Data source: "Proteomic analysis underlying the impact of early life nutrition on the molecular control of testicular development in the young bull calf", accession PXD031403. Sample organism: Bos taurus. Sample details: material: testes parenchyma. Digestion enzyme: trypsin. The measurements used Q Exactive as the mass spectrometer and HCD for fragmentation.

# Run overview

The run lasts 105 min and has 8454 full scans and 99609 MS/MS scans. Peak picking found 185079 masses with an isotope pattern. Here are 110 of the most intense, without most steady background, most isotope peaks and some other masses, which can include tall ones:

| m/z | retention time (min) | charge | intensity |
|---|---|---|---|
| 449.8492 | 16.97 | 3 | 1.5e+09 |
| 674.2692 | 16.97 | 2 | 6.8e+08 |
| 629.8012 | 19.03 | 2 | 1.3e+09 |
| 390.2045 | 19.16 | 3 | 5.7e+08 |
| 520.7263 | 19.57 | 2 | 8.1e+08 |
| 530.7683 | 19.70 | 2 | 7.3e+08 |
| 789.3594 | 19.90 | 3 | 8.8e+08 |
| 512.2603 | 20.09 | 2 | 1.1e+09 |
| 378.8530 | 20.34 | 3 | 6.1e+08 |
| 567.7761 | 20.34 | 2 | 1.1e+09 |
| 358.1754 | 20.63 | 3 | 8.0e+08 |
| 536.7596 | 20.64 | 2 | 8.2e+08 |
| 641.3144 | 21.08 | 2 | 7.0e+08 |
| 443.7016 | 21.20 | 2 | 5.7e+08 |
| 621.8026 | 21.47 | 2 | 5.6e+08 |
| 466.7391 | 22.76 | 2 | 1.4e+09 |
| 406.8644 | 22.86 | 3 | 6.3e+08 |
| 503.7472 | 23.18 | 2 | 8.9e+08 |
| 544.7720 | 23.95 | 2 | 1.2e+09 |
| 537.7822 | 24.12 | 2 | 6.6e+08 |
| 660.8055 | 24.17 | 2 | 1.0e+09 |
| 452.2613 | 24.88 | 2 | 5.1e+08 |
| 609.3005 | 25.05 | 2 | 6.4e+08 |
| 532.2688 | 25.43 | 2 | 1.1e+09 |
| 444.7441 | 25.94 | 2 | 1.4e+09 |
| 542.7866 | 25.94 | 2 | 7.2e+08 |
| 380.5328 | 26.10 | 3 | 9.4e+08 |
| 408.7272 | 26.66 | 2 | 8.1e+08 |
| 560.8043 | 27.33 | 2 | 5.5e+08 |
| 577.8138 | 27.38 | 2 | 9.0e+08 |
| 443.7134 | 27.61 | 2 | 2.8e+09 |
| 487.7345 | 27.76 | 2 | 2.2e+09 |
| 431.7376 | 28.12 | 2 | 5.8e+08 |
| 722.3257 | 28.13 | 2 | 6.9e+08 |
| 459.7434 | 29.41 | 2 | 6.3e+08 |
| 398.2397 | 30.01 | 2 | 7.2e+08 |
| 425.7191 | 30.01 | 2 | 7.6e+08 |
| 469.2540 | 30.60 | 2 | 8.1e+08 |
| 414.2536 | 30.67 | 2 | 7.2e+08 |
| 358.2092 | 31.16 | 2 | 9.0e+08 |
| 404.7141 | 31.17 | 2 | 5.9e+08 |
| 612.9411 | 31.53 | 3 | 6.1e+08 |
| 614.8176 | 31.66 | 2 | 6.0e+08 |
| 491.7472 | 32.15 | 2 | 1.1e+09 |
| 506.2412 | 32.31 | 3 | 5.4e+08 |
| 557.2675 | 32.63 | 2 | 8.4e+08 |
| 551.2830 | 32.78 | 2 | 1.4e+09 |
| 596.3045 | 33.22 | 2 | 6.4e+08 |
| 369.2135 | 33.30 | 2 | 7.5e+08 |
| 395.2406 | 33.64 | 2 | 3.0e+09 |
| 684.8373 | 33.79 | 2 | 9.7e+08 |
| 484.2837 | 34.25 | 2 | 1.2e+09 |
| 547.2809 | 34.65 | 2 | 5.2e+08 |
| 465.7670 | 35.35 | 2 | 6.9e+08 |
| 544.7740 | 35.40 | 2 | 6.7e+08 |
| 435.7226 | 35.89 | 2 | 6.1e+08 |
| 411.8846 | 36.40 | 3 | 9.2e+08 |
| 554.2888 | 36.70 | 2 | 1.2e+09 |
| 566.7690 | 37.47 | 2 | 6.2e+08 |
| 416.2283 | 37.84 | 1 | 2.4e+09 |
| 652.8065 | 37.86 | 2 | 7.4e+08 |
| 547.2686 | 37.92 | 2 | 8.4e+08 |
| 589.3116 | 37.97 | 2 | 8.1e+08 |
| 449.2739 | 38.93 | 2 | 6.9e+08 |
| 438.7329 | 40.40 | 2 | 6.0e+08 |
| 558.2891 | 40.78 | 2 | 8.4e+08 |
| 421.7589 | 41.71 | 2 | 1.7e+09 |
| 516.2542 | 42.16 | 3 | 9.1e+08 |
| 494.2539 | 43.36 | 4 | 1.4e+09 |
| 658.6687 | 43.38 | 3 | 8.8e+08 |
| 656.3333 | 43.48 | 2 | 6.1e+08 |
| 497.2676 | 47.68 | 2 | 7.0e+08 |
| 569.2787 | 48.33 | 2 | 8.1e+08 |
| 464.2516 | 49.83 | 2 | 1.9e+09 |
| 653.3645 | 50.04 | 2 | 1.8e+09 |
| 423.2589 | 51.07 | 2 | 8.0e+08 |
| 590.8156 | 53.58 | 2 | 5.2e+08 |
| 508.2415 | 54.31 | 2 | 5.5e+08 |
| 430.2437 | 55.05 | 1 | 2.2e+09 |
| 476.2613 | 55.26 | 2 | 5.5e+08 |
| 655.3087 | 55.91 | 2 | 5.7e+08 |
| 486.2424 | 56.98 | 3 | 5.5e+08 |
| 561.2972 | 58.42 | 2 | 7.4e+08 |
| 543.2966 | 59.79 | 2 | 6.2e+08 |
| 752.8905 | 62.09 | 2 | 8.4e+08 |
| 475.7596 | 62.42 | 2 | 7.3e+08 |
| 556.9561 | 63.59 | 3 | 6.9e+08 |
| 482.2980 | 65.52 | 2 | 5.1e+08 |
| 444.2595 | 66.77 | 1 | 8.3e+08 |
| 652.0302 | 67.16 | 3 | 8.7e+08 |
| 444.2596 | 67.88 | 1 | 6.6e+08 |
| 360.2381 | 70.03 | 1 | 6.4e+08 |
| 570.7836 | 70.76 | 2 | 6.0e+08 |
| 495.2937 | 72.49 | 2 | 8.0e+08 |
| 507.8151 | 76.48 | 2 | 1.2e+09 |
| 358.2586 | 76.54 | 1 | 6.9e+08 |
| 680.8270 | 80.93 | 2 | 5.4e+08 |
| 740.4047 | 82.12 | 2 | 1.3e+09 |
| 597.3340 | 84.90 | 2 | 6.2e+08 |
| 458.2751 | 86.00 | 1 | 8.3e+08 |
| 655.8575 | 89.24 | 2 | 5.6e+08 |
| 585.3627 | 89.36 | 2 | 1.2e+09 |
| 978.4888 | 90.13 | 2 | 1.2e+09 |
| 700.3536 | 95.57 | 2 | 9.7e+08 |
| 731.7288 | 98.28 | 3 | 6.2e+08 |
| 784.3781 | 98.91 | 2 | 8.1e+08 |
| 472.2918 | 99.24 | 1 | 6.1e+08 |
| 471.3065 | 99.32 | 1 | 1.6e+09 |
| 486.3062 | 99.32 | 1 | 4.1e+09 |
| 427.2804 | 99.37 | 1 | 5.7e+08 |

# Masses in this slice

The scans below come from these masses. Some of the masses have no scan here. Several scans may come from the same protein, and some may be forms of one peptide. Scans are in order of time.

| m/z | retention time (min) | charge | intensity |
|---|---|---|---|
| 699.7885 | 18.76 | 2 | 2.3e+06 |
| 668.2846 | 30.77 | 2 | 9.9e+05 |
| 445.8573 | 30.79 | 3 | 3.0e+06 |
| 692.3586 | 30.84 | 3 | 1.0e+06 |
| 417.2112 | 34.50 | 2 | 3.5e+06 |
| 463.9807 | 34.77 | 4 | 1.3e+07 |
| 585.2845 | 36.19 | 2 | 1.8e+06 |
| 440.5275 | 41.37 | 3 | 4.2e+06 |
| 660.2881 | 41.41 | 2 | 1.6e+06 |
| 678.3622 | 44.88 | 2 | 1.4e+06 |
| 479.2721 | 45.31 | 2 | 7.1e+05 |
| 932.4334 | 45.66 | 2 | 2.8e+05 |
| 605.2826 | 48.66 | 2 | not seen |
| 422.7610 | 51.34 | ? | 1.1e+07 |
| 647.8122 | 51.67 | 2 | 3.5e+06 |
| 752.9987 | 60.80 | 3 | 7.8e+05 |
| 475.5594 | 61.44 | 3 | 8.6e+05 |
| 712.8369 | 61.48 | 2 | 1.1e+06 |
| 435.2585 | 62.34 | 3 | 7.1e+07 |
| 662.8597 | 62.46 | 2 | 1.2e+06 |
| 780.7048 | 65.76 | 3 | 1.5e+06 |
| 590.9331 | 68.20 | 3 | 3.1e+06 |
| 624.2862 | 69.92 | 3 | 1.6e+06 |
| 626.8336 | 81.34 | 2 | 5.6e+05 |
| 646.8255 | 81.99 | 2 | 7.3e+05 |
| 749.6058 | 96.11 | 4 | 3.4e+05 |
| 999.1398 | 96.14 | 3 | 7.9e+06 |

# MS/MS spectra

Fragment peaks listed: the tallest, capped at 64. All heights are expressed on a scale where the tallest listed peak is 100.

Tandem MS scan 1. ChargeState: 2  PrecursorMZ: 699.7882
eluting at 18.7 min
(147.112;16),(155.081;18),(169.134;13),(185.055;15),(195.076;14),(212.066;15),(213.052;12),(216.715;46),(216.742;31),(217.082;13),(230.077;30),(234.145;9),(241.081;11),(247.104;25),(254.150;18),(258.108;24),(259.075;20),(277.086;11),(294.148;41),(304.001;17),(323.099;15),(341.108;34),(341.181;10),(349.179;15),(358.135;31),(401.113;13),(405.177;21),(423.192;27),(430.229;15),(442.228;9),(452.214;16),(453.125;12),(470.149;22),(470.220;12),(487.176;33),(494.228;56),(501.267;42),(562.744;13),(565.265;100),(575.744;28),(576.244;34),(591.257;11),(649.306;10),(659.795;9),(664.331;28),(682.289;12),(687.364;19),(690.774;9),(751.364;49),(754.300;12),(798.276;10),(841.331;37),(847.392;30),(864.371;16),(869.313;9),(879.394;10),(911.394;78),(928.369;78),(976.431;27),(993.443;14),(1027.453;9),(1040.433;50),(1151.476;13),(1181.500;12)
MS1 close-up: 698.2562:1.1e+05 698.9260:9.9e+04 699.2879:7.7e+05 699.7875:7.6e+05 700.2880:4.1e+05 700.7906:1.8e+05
Best match: DNQEC(+57.02)SVAAEM(+15.99)K picked at isotope +1, highly likely
Protein: Fetal and adult testis-expressed transcript protein homolog (FATE1, Q95LA0)
Fragment matches: 147.112 is y1, 294.148 is y2, 423.192 is y3, 494.228 is y4, 565.265 is y5, 664.331 is y6, 751.364 is y7, 911.394 is y8, 1040.433 is y9, 230.077 is b2, 358.135 is b3, 487.176 is b4, 405.177 is y3-H2O, 430.229 is y4-CH4SO, 501.267 is y5-CH4SO, 687.364 is y7-CH4SO, 847.392 is y8-CH4SO, 1151.476 is y10-NH3, 575.744 is y10-H2O^2+, 576.244 is y10-NH3^2+, 212.066 is b2-H2O, 213.052 is b2-NH3, 341.108 is b3-NH3, 470.149 is b4-NH3, 690.774 is p-NH3^2+, 258.108 is internal-QE, 259.075 is internal-EM(+15.99)-H2O, 277.086 is internal-EM(+15.99)

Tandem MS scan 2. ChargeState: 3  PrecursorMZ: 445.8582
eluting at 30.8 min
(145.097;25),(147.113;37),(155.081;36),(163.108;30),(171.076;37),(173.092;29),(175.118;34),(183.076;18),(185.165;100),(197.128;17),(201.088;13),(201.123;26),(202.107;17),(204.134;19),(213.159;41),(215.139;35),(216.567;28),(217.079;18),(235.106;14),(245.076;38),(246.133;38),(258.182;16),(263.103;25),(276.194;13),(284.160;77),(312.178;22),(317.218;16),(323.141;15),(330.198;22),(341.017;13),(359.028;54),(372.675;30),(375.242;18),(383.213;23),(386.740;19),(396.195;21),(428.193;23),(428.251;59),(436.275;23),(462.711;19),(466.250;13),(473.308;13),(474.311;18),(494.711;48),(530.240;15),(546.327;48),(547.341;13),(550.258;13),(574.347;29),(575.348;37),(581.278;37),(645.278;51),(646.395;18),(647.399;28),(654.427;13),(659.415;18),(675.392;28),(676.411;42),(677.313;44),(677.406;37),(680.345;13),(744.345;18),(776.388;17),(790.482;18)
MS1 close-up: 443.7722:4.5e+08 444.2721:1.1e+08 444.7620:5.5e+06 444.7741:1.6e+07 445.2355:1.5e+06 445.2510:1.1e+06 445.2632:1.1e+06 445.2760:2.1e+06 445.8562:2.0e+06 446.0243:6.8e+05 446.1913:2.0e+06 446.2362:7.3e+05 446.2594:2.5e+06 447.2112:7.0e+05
Best match: EAFDEVDM(+15.99)AHR, almost certain
Protein: ADP-ribosylhydrolase ARH3 (ADPRS, Q3SYV9)
Fragment matches: 175.118 is y1, 312.178 is y2, 383.213 is y3, 530.240 is y4, 645.278 is y5, 323.141 is y5^2+, 744.345 is y6, 372.675 is y6^2+, 494.711 is y8^2+, 201.088 is b2, 466.250 is y4-CH4SO, 581.278 is y5-CH4SO, 680.345 is y6-CH4SO, 428.193 is y7-H2O^2+, 462.711 is y8-CH4SO^2+, 183.076 is b2-H2O, 173.092 is a2

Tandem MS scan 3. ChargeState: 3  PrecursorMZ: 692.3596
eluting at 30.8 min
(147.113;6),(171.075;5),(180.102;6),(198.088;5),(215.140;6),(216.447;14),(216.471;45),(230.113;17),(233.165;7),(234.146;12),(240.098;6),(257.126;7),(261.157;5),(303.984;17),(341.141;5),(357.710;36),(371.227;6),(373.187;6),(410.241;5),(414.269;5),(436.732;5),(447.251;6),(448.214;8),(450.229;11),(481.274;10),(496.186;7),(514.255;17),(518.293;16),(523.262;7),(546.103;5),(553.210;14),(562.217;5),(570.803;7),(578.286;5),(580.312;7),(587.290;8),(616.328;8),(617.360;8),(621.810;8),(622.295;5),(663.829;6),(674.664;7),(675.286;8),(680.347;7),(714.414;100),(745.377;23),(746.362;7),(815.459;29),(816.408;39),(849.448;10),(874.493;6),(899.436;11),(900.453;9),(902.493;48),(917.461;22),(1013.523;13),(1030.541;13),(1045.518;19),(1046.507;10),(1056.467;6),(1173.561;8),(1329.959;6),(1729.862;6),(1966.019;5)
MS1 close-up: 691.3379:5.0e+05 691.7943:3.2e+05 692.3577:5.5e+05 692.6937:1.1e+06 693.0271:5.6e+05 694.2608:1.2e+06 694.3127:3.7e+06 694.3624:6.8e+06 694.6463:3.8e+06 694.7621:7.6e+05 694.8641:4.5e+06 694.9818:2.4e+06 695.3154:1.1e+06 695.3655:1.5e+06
Best match: KLESSAEATQQSTPVANVSK, almost certain
Protein: Oxidation resistance protein 1 (NCOA7, F1MP72)
Fragment matches: 147.113 is y1, 234.146 is y2, 447.251 is y4, 518.293 is y5, 617.360 is y6, 714.414 is y7, 357.710 is y7^2+, 815.459 is y8, 902.493 is y9, 1030.541 is y10, 371.227 is b3, 616.328 is b6, 745.377 is b7, 373.187 is b7^2+, 816.408 is b8, 917.461 is b9, 1045.518 is b10, 523.262 is b10^2+, 1173.561 is b11, 587.290 is b11^2+, 1013.523 is y10-NH3, 570.803 is y11-H2O^2+, 899.436 is b9-H2O, 450.229 is b9-H2O^2+, 514.255 is b10-H2O^2+, 578.286 is b11-H2O^2+, 621.810 is b12-H2O^2+, 622.295 is b12-NH3^2+, 230.113 is internal-TQ, 257.126 is internal-QQ, 481.274 is internal-PVANV

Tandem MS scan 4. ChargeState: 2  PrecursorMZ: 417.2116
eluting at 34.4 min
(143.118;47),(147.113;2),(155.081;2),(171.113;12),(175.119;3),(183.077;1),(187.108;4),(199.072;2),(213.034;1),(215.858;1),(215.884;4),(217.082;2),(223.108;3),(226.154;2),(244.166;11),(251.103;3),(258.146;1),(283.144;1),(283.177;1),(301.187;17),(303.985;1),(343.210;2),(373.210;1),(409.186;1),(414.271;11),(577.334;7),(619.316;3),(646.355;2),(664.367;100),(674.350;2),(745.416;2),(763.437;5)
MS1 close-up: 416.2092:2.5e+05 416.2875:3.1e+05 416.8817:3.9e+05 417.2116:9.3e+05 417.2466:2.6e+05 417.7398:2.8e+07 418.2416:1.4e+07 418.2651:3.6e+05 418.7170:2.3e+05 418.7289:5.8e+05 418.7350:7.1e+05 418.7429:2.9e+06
Best match: DVFEPAR, highly likely
Protein: ADP-ribosylhydrolase ARH3 (ADPRS, Q3SYV9)
Fragment matches: 175.119 is y1, 343.210 is y3, 619.316 is y5, 187.108 is a2
Probable co-eluting peptide: AVSYLGPK (2+), giving 147.113 is y1, 171.113 is b2, 244.166 is y2, 258.146 is b3, 301.187 is y3, 414.271 is y4, 577.334 is y5, 664.367 is y6, 763.437 is y7

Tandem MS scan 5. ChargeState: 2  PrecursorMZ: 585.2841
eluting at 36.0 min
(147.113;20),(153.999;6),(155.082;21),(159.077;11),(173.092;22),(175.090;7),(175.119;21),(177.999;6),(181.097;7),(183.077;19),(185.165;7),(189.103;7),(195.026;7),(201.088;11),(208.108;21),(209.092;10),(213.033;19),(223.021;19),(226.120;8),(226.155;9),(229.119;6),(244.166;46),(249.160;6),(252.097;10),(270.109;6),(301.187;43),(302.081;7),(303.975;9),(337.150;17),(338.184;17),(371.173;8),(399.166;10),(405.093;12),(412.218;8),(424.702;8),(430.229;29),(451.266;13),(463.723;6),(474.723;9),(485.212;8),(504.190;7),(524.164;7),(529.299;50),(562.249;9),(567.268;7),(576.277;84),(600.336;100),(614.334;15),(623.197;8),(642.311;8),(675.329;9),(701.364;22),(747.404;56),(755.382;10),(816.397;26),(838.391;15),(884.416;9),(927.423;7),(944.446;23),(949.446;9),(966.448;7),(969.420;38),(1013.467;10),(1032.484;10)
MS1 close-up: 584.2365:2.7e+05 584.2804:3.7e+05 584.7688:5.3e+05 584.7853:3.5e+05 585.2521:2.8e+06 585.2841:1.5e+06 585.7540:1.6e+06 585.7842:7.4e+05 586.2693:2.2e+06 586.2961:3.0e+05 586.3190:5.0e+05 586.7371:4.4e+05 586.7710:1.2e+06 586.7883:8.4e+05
Best match: QPQDSYLYR, almost certain
Protein: Tyrosine-protein kinase receptor (IGF1R, A0A3Q1NB49)
Fragment matches: 175.119 is y1, 338.184 is y2, 451.266 is y3, 614.334 is y4, 701.364 is y5, 816.397 is y6, 944.446 is y7, 226.120 is b2, 927.423 is y7-NH3, 463.723 is y7-H2O^2+, 208.108 is b2-H2O, 209.092 is b2-NH3, 337.150 is b3-NH3, 576.277 is p-H2O^2+

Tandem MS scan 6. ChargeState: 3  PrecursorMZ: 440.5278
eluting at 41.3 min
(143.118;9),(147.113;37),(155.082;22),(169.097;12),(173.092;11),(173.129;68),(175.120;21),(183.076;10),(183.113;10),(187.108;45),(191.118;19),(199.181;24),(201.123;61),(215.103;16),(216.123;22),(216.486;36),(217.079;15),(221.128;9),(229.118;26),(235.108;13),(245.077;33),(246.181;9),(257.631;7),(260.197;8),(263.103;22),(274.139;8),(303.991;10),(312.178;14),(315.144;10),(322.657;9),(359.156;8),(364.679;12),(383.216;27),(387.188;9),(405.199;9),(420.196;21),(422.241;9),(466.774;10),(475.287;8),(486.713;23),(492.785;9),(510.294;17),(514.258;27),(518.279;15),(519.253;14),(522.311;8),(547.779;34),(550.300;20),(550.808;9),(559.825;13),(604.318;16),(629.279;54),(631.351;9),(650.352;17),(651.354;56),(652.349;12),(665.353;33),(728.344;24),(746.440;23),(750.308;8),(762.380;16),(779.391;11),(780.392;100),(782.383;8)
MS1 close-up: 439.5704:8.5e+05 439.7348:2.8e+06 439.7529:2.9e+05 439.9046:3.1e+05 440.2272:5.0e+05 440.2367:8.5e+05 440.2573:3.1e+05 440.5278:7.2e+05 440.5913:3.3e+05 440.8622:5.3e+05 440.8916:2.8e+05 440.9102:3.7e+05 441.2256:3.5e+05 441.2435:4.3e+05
Compared with scan 2, this peptide measures about 15.99 Da lighter. Recurring here: that scan's y1, y2 and y3. Shifted by that mass, divided by the ion's charge: that scan's y4 to 514.258, y5 to 629.279, y5^2+ to 315.144, y6 to 728.344, y6^2+ to 364.679.
Best match: EAFDEVDMAHR, almost certain
Protein: ADP-ribosylhydrolase ARH3 (ADPRS, Q3SYV9)
Fragment matches: 175.120 is y1, 312.178 is y2, 383.216 is y3, 514.258 is y4, 257.631 is y4^2+, 629.279 is y5, 315.144 is y5^2+, 728.344 is y6, 364.679 is y6^2+, 486.713 is y8^2+, 420.196 is y7-H2O^2+, 183.076 is b2-H2O, 173.092 is a2

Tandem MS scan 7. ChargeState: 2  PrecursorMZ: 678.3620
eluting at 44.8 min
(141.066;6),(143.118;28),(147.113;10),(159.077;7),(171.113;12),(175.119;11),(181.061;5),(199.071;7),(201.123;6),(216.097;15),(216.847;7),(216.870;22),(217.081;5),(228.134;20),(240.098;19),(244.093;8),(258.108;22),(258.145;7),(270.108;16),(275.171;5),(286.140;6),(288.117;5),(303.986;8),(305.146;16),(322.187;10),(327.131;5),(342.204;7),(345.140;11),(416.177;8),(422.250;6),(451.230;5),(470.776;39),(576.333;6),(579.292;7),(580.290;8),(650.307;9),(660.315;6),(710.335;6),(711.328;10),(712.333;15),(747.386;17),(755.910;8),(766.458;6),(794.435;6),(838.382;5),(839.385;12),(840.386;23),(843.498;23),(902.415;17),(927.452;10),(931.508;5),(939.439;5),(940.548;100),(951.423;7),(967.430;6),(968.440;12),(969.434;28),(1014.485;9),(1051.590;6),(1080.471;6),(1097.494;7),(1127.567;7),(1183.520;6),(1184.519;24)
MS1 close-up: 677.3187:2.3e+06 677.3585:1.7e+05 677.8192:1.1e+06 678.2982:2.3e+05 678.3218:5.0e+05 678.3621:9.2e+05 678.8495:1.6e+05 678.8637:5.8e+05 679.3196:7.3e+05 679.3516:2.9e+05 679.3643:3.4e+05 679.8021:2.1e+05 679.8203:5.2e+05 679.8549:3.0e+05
Best match: ASEQPPGLSTLQK, almost certain
Protein: phosphatidylinositol-3,5-bisphosphate 3-phosphatase (MTMR3, A0A3Q1MNY6)
Fragment matches: 147.113 is y1, 275.171 is y2, 576.333 is y5, 843.498 is y8, 422.250 is y8^2+, 940.548 is y9, 470.776 is y9^2+, 159.077 is b2, 288.117 is b3, 416.177 is b4, 258.145 is y2-NH3, 1051.590 is y10-NH3, 141.066 is b2-H2O, 270.108 is b3-H2O, 327.131 is internal-SEQ-H2O, 345.140 is internal-SEQ
Probable co-eluting peptide: GISQEQMQEFR (2+), giving 171.113 is b2, 175.119 is y1, 322.187 is y2, 451.230 is y3, 579.292 is y4, 838.382 is y6, 967.430 is y7

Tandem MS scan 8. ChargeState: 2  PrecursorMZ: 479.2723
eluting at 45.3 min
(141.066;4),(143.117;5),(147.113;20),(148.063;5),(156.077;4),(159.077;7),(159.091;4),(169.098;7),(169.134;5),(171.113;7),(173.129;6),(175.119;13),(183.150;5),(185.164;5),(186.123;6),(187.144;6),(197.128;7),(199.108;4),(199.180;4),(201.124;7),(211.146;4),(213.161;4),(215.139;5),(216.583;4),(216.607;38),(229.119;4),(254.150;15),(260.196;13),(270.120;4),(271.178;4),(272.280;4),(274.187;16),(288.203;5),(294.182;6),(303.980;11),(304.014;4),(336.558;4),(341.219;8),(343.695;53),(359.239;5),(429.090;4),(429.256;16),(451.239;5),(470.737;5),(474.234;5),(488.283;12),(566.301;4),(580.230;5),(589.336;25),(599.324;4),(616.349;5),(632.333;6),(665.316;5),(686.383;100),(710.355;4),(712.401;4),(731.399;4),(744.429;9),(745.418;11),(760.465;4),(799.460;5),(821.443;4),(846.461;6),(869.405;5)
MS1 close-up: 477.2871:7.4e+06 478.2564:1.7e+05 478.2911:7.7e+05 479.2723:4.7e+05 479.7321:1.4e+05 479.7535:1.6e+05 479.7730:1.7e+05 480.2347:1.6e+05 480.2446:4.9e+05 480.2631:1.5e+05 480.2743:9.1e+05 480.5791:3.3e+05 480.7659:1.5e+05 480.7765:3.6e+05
Best match: ASLPTEALR, almost certain
Protein: S-phase cyclin A associated protein in the ER (SCAPER, A0AAA9RVV3)
Fragment matches: 175.119 is y1, 288.203 is y2, 359.239 is y3, 488.283 is y4, 589.336 is y5, 686.383 is y6, 343.695 is y6^2+, 799.460 is y7, 159.077 is b2, 271.178 is y2-NH3, 141.066 is b2-H2O, 254.150 is b3-H2O, 171.113 is internal-PT-CO, 173.129 is internal-SL-CO, 183.150 is internal-LP-CO, 199.108 is internal-PT, 201.124 is internal-SL, 211.146 is internal-LP

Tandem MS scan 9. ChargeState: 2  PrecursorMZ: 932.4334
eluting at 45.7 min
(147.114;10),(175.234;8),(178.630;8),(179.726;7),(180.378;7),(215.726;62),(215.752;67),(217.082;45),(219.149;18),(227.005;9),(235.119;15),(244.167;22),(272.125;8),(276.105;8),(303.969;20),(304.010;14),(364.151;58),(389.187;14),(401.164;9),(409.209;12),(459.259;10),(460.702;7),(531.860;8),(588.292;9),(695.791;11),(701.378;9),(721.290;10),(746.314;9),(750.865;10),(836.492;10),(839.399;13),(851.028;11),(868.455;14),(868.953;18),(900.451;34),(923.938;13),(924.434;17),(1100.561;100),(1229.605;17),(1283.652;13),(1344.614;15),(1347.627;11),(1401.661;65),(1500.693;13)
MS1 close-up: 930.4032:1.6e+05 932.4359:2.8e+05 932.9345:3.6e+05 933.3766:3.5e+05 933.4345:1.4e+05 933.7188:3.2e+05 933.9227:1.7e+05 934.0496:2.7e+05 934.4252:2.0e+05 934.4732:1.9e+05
Best match: SEFVGDEPSNTIESQPK, almost certain
Protein: S-phase cyclin A associated protein in the ER (SCAPER, A0AAA9RVV3)
Fragment matches: 147.114 is y1, 244.167 is y2, 459.259 is y4, 588.292 is y5, 701.378 is y6, 1100.561 is y10, 1229.605 is y11, 1344.614 is y12, 1401.661 is y13, 1500.693 is y14, 750.865 is y14^2+, 217.082 is b2, 364.151 is b3, 923.938 is p-NH3^2+, 272.125 is internal-VGD, 924.434 is p-NH3^2+ iso1

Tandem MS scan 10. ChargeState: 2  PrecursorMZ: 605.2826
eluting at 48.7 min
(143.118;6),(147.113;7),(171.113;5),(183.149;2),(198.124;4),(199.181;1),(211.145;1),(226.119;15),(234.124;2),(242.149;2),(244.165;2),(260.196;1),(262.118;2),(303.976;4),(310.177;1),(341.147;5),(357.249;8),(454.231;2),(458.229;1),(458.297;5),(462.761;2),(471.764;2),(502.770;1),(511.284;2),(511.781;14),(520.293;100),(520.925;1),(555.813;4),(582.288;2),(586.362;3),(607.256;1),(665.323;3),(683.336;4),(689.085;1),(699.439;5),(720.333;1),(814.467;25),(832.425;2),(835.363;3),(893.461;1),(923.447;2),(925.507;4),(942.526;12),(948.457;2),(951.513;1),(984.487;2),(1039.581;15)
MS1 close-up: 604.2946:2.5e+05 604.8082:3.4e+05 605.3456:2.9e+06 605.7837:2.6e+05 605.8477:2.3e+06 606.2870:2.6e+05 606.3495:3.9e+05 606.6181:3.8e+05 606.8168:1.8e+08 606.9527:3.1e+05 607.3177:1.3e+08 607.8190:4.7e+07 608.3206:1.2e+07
Best match: NFINDEMQAK, highly likely
Protein: Protein-L-isoaspartate O-methyltransferase domain-containing protein 1 (PCMTD1, A2VDP2)
Fragment matches: 147.113 is y1, 835.363 is y7, 948.457 is y8, 262.118 is b2, 234.124 is a2
Probable co-eluting peptide: VAPQDLQTPLK (2+), giving 171.113 is b2, 260.196 is y2, 357.249 is y3, 458.297 is y4, 699.439 is y6, 814.467 is y7, 942.526 is y8, 1039.581 is y9

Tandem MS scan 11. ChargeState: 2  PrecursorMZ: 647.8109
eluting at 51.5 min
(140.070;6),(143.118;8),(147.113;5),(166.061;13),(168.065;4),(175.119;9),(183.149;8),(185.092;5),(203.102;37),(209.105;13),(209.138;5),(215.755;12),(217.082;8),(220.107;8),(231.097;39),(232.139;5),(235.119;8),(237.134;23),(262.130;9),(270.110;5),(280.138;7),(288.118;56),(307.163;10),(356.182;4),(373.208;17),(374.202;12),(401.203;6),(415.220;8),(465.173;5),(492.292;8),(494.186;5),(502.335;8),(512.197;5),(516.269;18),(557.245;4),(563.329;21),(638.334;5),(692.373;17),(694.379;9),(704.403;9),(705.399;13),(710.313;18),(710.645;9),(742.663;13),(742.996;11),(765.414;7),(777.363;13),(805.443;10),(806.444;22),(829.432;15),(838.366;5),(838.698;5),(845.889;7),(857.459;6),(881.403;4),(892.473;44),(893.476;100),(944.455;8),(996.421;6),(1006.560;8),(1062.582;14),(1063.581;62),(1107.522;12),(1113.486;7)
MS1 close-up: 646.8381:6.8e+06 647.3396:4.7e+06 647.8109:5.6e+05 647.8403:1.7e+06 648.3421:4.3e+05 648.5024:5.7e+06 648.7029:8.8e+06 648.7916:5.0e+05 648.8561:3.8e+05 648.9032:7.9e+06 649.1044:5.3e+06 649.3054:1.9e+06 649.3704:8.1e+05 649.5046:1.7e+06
Best match: EPSDTAFESIAK, highly likely
Protein: Oxidation resistance protein 1 (NCOA7, F1MP72)
Fragment matches: 147.113 is y1, 694.379 is y6, 765.414 is y7, 374.202 is y7-H2O^2+, 512.197 is b5-H2O
Probable co-eluting peptide: VHHAAPLSEAPHDDAHGNFQYDHEAFLGR (5+), giving 175.119 is y1, 232.139 is y2, 237.134 is b2, 492.292 is y4, 516.269 is b5, 563.329 is y5, 692.373 is y6, 829.432 is y7, 944.455 is y8, 1107.522 is y9

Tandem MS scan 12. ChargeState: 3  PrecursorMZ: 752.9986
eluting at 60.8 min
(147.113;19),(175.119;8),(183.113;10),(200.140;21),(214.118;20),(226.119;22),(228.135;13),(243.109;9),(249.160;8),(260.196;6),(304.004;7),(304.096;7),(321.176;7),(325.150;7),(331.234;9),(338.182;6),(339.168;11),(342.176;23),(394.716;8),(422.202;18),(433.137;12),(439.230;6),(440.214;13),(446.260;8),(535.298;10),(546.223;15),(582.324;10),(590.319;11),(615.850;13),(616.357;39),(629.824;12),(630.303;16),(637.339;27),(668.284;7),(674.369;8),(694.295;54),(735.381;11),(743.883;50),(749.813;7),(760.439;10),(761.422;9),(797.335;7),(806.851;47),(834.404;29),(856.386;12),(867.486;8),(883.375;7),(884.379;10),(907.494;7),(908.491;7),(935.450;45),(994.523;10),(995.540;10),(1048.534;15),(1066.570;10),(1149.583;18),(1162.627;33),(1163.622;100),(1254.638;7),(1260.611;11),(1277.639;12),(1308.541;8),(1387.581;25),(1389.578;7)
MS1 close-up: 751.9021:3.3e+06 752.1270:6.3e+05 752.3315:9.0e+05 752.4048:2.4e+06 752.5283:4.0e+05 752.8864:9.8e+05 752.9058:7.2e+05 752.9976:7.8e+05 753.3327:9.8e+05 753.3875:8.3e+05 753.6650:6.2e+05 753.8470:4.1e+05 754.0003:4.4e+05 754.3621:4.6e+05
Best match: DGMELVPQPGDSASLC(+57.02)QC(+57.02)HR, highly likely
Protein: Protein O-glucosyltransferase 3 (POGLUT3, A0ABI0NR43)
Fragment matches: 175.119 is y1, 1387.581 is y12, 694.295 is y12^2+, 806.851 is y14^2+, 856.386 is y15^2+, 304.096 is b3, 433.137 is b4, 546.223 is b5, 749.813 is y13-NH3^2+

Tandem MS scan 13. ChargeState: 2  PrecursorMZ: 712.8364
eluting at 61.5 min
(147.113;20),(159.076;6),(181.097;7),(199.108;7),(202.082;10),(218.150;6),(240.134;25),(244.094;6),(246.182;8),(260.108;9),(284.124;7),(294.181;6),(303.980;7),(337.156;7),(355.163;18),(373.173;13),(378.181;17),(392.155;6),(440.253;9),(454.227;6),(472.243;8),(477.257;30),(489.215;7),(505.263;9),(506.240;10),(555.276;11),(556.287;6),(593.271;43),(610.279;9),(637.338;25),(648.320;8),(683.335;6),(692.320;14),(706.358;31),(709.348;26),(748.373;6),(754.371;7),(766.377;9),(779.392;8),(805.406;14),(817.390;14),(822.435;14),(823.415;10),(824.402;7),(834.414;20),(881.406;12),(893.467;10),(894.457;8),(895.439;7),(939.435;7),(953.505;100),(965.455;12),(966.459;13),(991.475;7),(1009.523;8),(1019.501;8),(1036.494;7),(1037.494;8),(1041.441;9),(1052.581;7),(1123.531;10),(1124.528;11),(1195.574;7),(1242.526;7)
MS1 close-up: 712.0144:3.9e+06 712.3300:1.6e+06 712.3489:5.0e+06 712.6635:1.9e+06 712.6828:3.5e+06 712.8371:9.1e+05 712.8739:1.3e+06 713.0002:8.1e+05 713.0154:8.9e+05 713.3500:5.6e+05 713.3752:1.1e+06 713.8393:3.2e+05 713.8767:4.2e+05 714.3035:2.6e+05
Best match: NSGFDVLYHNMK, highly likely
Protein: F-BAR domain only protein 2 (FCHO2, A0A3Q1NNG9)
Fragment matches: 147.113 is y1, 692.320 is y5, 805.406 is y6, 1019.501 is y8, 202.082 is b2
Probable co-eluting peptide: QAHLC(+57.02)VLASNC(+57.02)DEPMYVK (3+), giving 246.182 is y2, 610.279 is b5, 637.338 is y5, 709.348 is b6, 822.435 is b7, 881.406 is y7, 893.467 is b8, 1041.441 is y8

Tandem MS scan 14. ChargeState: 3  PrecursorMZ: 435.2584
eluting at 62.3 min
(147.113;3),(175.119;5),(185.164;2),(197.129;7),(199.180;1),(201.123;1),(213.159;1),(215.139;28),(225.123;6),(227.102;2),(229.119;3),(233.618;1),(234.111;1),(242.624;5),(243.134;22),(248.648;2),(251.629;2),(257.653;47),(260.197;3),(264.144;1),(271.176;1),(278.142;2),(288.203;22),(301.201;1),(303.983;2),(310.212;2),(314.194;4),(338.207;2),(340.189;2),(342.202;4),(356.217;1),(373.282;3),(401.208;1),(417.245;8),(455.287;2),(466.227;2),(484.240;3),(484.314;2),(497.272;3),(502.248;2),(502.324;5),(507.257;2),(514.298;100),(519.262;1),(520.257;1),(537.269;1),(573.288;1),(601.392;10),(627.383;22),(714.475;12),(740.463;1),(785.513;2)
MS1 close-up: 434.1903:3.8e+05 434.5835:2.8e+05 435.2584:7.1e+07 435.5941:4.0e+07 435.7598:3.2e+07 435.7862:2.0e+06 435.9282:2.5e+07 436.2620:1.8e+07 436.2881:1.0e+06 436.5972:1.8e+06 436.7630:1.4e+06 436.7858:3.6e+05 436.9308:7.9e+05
Best match: M(+15.99)SLLELVEILK, highly likely
Protein: Unconventional myosin-Ic (MYO1C, Q27966)
Fragment matches: 147.113 is y1, 260.197 is y2, 373.282 is y3, 502.324 is y4, 601.392 is y5, 301.201 is y5^2+, 714.475 is y6, 484.314 is y4-H2O

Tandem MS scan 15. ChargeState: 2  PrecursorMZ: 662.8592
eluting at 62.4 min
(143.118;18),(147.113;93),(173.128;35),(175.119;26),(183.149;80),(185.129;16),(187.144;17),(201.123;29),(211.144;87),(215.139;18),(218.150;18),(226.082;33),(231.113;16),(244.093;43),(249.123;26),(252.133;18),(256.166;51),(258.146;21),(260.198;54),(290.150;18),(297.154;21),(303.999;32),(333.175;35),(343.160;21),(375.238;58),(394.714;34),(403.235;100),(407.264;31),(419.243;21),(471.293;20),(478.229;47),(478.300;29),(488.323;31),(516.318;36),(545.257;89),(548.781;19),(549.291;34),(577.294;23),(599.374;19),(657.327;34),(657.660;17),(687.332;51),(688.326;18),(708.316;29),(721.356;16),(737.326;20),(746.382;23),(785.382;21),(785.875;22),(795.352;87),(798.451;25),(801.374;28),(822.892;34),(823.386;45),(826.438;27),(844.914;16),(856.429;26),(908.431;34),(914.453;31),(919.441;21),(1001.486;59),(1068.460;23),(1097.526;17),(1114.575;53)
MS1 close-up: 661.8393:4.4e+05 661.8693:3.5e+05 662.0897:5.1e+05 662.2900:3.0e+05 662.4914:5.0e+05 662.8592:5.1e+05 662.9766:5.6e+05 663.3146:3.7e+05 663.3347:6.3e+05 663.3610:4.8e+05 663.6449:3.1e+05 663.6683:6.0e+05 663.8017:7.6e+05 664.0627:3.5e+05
Best match: PLLSLNPQEDAK, almost certain
Protein: MKI67 FHA domain-interacting nucleolar phosphoprotein (NIFK, Q3SZM1)
Fragment matches: 147.113 is y1, 218.150 is y2, 333.175 is y3, 687.332 is y6, 801.374 is y7, 914.453 is y8, 1001.486 is y9, 1114.575 is y10, 211.144 is b2, 201.123 is y2-NH3, 548.781 is y10-H2O^2+, 183.149 is a2

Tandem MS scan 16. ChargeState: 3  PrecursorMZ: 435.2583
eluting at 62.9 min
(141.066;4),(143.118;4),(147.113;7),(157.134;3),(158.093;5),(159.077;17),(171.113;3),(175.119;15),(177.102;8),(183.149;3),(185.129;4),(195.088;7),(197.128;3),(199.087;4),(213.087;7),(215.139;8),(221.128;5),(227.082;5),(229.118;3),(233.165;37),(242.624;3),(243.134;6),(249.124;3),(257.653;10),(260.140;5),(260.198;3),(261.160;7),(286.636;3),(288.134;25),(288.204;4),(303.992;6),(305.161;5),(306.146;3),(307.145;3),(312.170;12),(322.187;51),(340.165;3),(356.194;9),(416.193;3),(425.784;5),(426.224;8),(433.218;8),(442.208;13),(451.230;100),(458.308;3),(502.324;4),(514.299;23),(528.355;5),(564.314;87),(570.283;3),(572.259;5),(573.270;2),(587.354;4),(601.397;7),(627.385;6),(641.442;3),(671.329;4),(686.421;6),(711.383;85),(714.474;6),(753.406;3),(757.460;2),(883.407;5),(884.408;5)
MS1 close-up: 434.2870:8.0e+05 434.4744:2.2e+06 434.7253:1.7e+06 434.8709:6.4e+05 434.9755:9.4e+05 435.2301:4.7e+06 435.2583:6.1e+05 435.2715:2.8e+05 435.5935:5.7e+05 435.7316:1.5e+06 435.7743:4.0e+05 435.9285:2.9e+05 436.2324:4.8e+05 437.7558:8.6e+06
Same precursor as scan 14. The peaks in common include that scan's y1, y2, y4, y5 and y6.
Best match: M(+15.99)SLLELVEILK, about even; SLEKETLELLK picked at isotope +1, less likely
Another sequence also explains some of the peaks.
Protein: Unconventional myosin-Ic (MYO1C, Q27966), if the peptide is right
Fragment matches under the best match: 147.113 is y1, 260.198 is y2, 502.324 is y4, 601.397 is y5, 714.474 is y6

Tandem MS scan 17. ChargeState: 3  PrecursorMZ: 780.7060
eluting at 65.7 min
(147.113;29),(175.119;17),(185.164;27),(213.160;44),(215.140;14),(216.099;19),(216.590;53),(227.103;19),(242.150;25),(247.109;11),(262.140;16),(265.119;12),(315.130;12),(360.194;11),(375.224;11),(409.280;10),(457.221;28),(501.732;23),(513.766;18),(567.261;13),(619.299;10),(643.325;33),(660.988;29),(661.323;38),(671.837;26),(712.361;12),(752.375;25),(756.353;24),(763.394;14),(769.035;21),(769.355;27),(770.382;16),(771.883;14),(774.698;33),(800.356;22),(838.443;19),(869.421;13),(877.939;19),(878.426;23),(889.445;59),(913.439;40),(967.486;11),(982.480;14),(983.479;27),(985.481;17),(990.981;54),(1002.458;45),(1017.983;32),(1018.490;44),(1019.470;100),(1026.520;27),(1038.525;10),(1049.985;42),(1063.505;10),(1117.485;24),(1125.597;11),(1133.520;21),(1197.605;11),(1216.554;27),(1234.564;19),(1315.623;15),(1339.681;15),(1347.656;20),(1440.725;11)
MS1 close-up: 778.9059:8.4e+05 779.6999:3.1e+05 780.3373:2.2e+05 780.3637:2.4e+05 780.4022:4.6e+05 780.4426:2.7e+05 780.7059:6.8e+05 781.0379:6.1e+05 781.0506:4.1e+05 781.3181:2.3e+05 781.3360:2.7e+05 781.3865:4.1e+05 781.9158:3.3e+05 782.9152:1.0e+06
Best match: QSGSPESQVENTLNIHEDLDK, almost certain
Protein: Oxidation resistance protein 1 (NCOA7, F1MP72)
Fragment matches: 147.113 is y1, 262.140 is y2, 375.224 is y3, 619.299 is y5, 756.353 is y6, 869.421 is y7, 983.479 is y8, 1197.605 is y10, 1440.725 is y12, 770.382 is y13^2+, 877.939 is y15^2+, 990.981 is y17^2+, 216.099 is b2, 982.480 is y17-NH3^2+, 774.698 is p-H2O^3+
Probable co-eluting peptide: AREDEAQLLVVDPETDEHFK (3+), giving 800.356 is b7, 913.439 is b8, 1002.458 is y8, 1026.520 is b9, 1117.485 is y9, 1125.597 is b10, 1216.554 is y10, 1315.623 is y11, 1339.681 is b12

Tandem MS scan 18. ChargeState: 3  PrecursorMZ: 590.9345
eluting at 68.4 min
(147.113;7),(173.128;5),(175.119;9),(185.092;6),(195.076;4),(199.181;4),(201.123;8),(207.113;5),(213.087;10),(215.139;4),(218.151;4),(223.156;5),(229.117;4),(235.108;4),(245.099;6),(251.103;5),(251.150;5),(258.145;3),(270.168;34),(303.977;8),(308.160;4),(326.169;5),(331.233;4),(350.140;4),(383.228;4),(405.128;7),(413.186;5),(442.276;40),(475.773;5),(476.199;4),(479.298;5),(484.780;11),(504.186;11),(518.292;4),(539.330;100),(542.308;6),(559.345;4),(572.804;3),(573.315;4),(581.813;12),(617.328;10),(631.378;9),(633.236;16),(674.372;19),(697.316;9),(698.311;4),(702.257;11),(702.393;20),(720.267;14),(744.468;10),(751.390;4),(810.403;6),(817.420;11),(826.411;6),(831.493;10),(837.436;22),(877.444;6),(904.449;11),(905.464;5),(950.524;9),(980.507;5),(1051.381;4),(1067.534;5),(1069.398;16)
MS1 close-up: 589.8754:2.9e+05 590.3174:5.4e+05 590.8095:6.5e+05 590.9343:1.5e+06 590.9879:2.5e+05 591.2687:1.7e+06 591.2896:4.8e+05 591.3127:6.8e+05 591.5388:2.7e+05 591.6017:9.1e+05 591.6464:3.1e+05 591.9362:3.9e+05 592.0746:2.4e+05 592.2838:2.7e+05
Best match: PM(+15.99)C(+57.02)VESFSDYPPLGR, more likely than not; P(+15.99)MC(+57.02)VESFSDYPPLGR, less likely
Localization is not certain.
Protein: Elongation factor 1-alpha 1 (EEF1A1, P68103)
Fragment matches under the best match: 175.119 is y1, 442.276 is y4, 539.330 is y5, 270.168 is y5^2+, 702.393 is y6, 817.420 is y7, 904.449 is y8, 405.128 is b3, 633.236 is b5, 720.267 is b6, 1069.398 is b9, 702.257 is b6-H2O, 1051.381 is b9-H2O, 201.123 is internal-VE-CO, 207.113 is internal-SF-CO, 229.117 is internal-VE, 235.108 is internal-SF

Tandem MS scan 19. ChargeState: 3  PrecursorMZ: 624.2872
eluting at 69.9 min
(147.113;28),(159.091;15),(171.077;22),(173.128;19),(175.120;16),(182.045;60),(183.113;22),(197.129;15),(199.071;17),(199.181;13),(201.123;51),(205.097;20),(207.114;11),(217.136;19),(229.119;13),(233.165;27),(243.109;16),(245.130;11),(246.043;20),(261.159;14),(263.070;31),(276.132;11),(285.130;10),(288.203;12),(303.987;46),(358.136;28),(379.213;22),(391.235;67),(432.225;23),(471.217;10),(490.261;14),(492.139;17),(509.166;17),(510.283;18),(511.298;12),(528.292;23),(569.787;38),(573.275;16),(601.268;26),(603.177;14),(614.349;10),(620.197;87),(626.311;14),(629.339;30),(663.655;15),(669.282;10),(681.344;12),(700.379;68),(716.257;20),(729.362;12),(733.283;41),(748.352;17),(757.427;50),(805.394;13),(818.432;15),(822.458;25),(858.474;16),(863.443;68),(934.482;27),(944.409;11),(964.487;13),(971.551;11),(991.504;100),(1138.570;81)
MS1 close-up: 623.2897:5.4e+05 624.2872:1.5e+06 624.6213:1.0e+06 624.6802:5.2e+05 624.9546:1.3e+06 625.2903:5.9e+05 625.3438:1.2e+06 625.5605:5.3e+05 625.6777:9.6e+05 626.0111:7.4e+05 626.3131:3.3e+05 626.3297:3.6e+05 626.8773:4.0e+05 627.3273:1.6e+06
Best match: DM(+15.99)DNQIFGAYATHPFK, almost certain
Protein: Oxidation resistance protein 1 (NCOA7, F1MP72)
Fragment matches: 147.113 is y1, 391.235 is y3, 528.292 is y4, 629.339 is y5, 700.379 is y6, 863.443 is y7, 432.225 is y7^2+, 934.482 is y8, 991.504 is y9, 1138.570 is y10, 569.787 is y10^2+, 263.070 is b2, 492.139 is b4, 620.197 is b5, 733.283 is b6, 510.283 is y4-H2O, 199.071 is b2-CH4SO, 603.177 is b5-NH3, 669.282 is b6-CH4SO, 716.257 is b6-NH3, 944.409 is b9-CH4SO, 205.097 is internal-FG, 217.136 is internal-PF-CO, 233.165 is internal-IF-CO, 243.109 is internal-NQ, 245.130 is internal-PF, 261.159 is internal-IF, 276.132 is internal-FGA, 358.136 is internal-DNQ, 471.217 is internal-DNQI

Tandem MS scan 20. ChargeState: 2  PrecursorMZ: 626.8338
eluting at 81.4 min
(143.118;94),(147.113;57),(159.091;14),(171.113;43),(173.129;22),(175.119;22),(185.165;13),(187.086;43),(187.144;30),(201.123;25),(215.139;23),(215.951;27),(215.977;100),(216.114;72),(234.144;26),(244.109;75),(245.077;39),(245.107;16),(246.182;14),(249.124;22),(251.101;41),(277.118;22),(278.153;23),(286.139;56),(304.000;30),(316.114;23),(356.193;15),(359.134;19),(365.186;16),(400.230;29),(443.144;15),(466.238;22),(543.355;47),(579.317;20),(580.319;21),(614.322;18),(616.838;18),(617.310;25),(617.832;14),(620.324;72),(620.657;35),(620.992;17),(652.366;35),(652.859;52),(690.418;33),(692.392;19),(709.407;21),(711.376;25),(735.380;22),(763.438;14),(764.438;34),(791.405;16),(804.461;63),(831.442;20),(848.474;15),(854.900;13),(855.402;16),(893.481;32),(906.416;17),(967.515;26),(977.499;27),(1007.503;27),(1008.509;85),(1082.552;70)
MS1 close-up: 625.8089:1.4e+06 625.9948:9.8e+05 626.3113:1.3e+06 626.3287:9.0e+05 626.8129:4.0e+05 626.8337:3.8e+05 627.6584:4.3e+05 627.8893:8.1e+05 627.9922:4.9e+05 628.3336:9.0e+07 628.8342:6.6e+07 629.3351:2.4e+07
Best match: GIDYNFPSLVK, almost certain
Protein: MKI67 FHA domain-interacting nucleolar phosphoprotein (NIFK, Q3SZM1)
Fragment matches: 147.113 is y1, 246.182 is y2, 543.355 is y5, 690.418 is y6, 804.461 is y7, 967.515 is y8, 1082.552 is y9, 171.113 is b2, 286.139 is b3, 143.118 is a2, 617.832 is p-H2O^2+
Probable co-eluting peptide: GWDEALLTMSK (2+), giving 234.144 is y2, 244.109 is b2, 359.134 is b3, 365.186 is y3, 579.317 is y5, 763.438 is y7, 1007.503 is y9

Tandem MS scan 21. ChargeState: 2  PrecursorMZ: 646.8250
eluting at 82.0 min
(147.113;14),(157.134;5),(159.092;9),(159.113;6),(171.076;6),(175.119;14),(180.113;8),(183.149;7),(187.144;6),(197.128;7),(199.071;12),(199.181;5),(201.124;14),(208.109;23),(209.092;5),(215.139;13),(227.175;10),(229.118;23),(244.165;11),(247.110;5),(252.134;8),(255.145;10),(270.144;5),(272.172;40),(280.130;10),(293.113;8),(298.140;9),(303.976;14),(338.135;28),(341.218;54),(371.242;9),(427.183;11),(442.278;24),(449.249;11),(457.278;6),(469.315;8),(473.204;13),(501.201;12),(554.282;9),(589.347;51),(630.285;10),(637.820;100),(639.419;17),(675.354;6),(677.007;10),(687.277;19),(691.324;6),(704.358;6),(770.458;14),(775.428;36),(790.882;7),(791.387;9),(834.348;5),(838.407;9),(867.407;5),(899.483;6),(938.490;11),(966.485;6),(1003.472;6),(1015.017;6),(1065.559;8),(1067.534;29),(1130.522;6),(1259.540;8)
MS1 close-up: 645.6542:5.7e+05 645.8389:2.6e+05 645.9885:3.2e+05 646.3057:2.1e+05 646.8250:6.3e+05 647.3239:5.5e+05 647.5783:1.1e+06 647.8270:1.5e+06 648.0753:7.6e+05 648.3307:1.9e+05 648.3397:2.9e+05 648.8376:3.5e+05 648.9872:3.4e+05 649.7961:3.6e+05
Best match: QPEYWFAVPR, almost certain
Protein: Oxidation resistance protein 1 (NCOA7, F1MP72)
Fragment matches: 175.119 is y1, 272.172 is y2, 371.242 is y3, 442.278 is y4, 589.347 is y5, 775.428 is y6, 938.490 is y7, 1067.534 is y8, 255.145 is y2-NH3, 208.109 is b2-H2O, 209.092 is b2-NH3, 338.135 is b3-NH3, 501.201 is b4-NH3, 687.277 is b5-NH3, 834.348 is b6-NH3, 1003.472 is b8-H2O, 637.820 is p-H2O^2+, 197.128 is internal-VP, 293.113 is internal-EY, 159.092 is W immonium
Probable co-eluting peptide: ESVELPLTHPEYYEEMGIKPPK (4+), giving 147.113 is y1, 244.165 is y2, 341.218 is y3, 469.315 is y4, 639.419 is y6, 770.458 is y7

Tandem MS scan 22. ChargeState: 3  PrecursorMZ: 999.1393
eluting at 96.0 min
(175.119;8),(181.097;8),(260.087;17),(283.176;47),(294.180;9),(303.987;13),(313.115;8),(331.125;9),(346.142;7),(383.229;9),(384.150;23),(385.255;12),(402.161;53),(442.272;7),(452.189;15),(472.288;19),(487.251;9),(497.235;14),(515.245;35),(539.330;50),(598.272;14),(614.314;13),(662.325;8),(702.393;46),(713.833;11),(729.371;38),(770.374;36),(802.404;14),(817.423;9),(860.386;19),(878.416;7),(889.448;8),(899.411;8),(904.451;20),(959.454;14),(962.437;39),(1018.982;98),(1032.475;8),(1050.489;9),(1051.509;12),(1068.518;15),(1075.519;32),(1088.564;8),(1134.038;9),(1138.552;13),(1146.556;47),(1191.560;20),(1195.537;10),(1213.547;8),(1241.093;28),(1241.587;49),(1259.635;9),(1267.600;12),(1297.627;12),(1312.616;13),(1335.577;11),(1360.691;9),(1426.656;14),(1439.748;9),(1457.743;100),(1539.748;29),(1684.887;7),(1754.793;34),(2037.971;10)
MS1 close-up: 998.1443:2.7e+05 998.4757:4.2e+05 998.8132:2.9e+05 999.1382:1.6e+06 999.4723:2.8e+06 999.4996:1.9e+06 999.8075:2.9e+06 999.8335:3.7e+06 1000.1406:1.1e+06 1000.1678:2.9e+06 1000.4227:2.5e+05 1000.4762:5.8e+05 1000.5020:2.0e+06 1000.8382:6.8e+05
Best match: SGDAAIVDMVPGKPMC(+57.02)VESFSDYPPLGR, almost certain
Protein: Elongation factor 1-alpha 1 (EEF1A1, P68103)
Fragment matches: 175.119 is y1, 442.272 is y4, 539.330 is y5, 702.393 is y6, 817.423 is y7, 904.451 is y8, 1051.509 is y9, 1138.552 is y10, 1267.600 is y11, 1754.793 is y15, 1018.982 is y18^2+, 1068.518 is y19^2+, 1134.038 is y20^2+, 1191.560 is y21^2+, 1241.093 is y22^2+, 1297.627 is y23^2+, 260.087 is b3, 331.125 is b4, 402.161 is b5, 515.245 is b6, 614.314 is b7, 860.386 is b9, 959.454 is b10, 313.115 is b4-H2O, 384.150 is b5-H2O, 497.235 is b6-H2O, 487.251 is a6, 283.176 is internal-PGK, 346.142 is internal-VDM, 1241.587 is y22^2+ iso1

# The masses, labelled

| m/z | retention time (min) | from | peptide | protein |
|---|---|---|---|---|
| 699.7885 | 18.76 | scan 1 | DNQEC(+57.02)SVAAEM(+15.99)K picked at isotope +1 | FATE1 |
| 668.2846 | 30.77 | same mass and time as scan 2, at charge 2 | EAFDEVDM(+15.99)AHR | ADPRS |
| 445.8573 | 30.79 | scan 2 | EAFDEVDM(+15.99)AHR | ADPRS |
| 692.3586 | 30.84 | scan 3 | KLESSAEATQQSTPVANVSK | NCOA7 |
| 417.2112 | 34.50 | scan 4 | DVFEPAR | ADPRS |
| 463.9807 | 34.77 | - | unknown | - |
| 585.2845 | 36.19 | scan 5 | QPQDSYLYR | IGF1R |
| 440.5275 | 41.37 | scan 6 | EAFDEVDMAHR | ADPRS |
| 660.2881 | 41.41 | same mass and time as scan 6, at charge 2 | EAFDEVDMAHR | ADPRS |
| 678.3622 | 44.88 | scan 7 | ASEQPPGLSTLQK | MTMR3 |
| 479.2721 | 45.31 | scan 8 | ASLPTEALR | SCAPER |
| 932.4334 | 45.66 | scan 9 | SEFVGDEPSNTIESQPK | SCAPER |
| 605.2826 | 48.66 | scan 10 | NFINDEMQAK | PCMTD1 |
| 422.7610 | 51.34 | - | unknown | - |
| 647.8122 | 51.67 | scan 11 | EPSDTAFESIAK | NCOA7 |
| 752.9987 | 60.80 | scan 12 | DGMELVPQPGDSASLC(+57.02)QC(+57.02)HR | POGLUT3 |
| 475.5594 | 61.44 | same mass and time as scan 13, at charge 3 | NSGFDVLYHNMK | FCHO2 |
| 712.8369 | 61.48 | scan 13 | NSGFDVLYHNMK | FCHO2 |
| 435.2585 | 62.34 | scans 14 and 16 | M(+15.99)SLLELVEILK | MYO1C |
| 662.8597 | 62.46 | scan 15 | PLLSLNPQEDAK | NIFK |
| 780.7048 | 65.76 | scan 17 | QSGSPESQVENTLNIHEDLDK | NCOA7 |
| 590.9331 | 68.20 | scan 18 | PM(+15.99)C(+57.02)VESFSDYPPLGR (site uncertain) | EEF1A1 |
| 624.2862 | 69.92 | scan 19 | DM(+15.99)DNQIFGAYATHPFK | NCOA7 |
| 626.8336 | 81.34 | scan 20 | GIDYNFPSLVK | NIFK |
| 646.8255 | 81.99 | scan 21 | QPEYWFAVPR | NCOA7 |
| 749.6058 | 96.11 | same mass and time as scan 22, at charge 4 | SGDAAIVDMVPGKPMC(+57.02)VESFSDYPPLGR | EEF1A1 |
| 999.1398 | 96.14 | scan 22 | SGDAAIVDMVPGKPMC(+57.02)VESFSDYPPLGR | EEF1A1 |

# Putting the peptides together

- Scans 2, 4 and 6: 2 peptides of ADP-ribosylhydrolase ARH3 (ADPRS, Q3SYV9). These scans cover residues 94-104 and 135-141 of its 365 residues.
- Scans 3, 11, 17, 19 and 21: 5 peptides of Oxidation resistance protein 1 (NCOA7, F1MP72). These scans cover residues 373-404, 496-516, 685-694 and 834-849 of its 939 residues.
- Scans 8 and 9: 2 peptides of S-phase cyclin A associated protein in the ER (SCAPER, A0AAA9RVV3). These scans cover residues 285-293 and 314-330 of its 1406 residues.
- Scans 15 and 20: 2 peptides of MKI67 FHA domain-interacting nucleolar phosphoprotein (NIFK, Q3SZM1). These scans cover residues 10-21 and 180-190 of its 296 residues.
- Scans 18 and 22: 2 peptides of Elongation factor 1-alpha 1 (EEF1A1, P68103). These scans cover residues 396-423 of its 462 residues.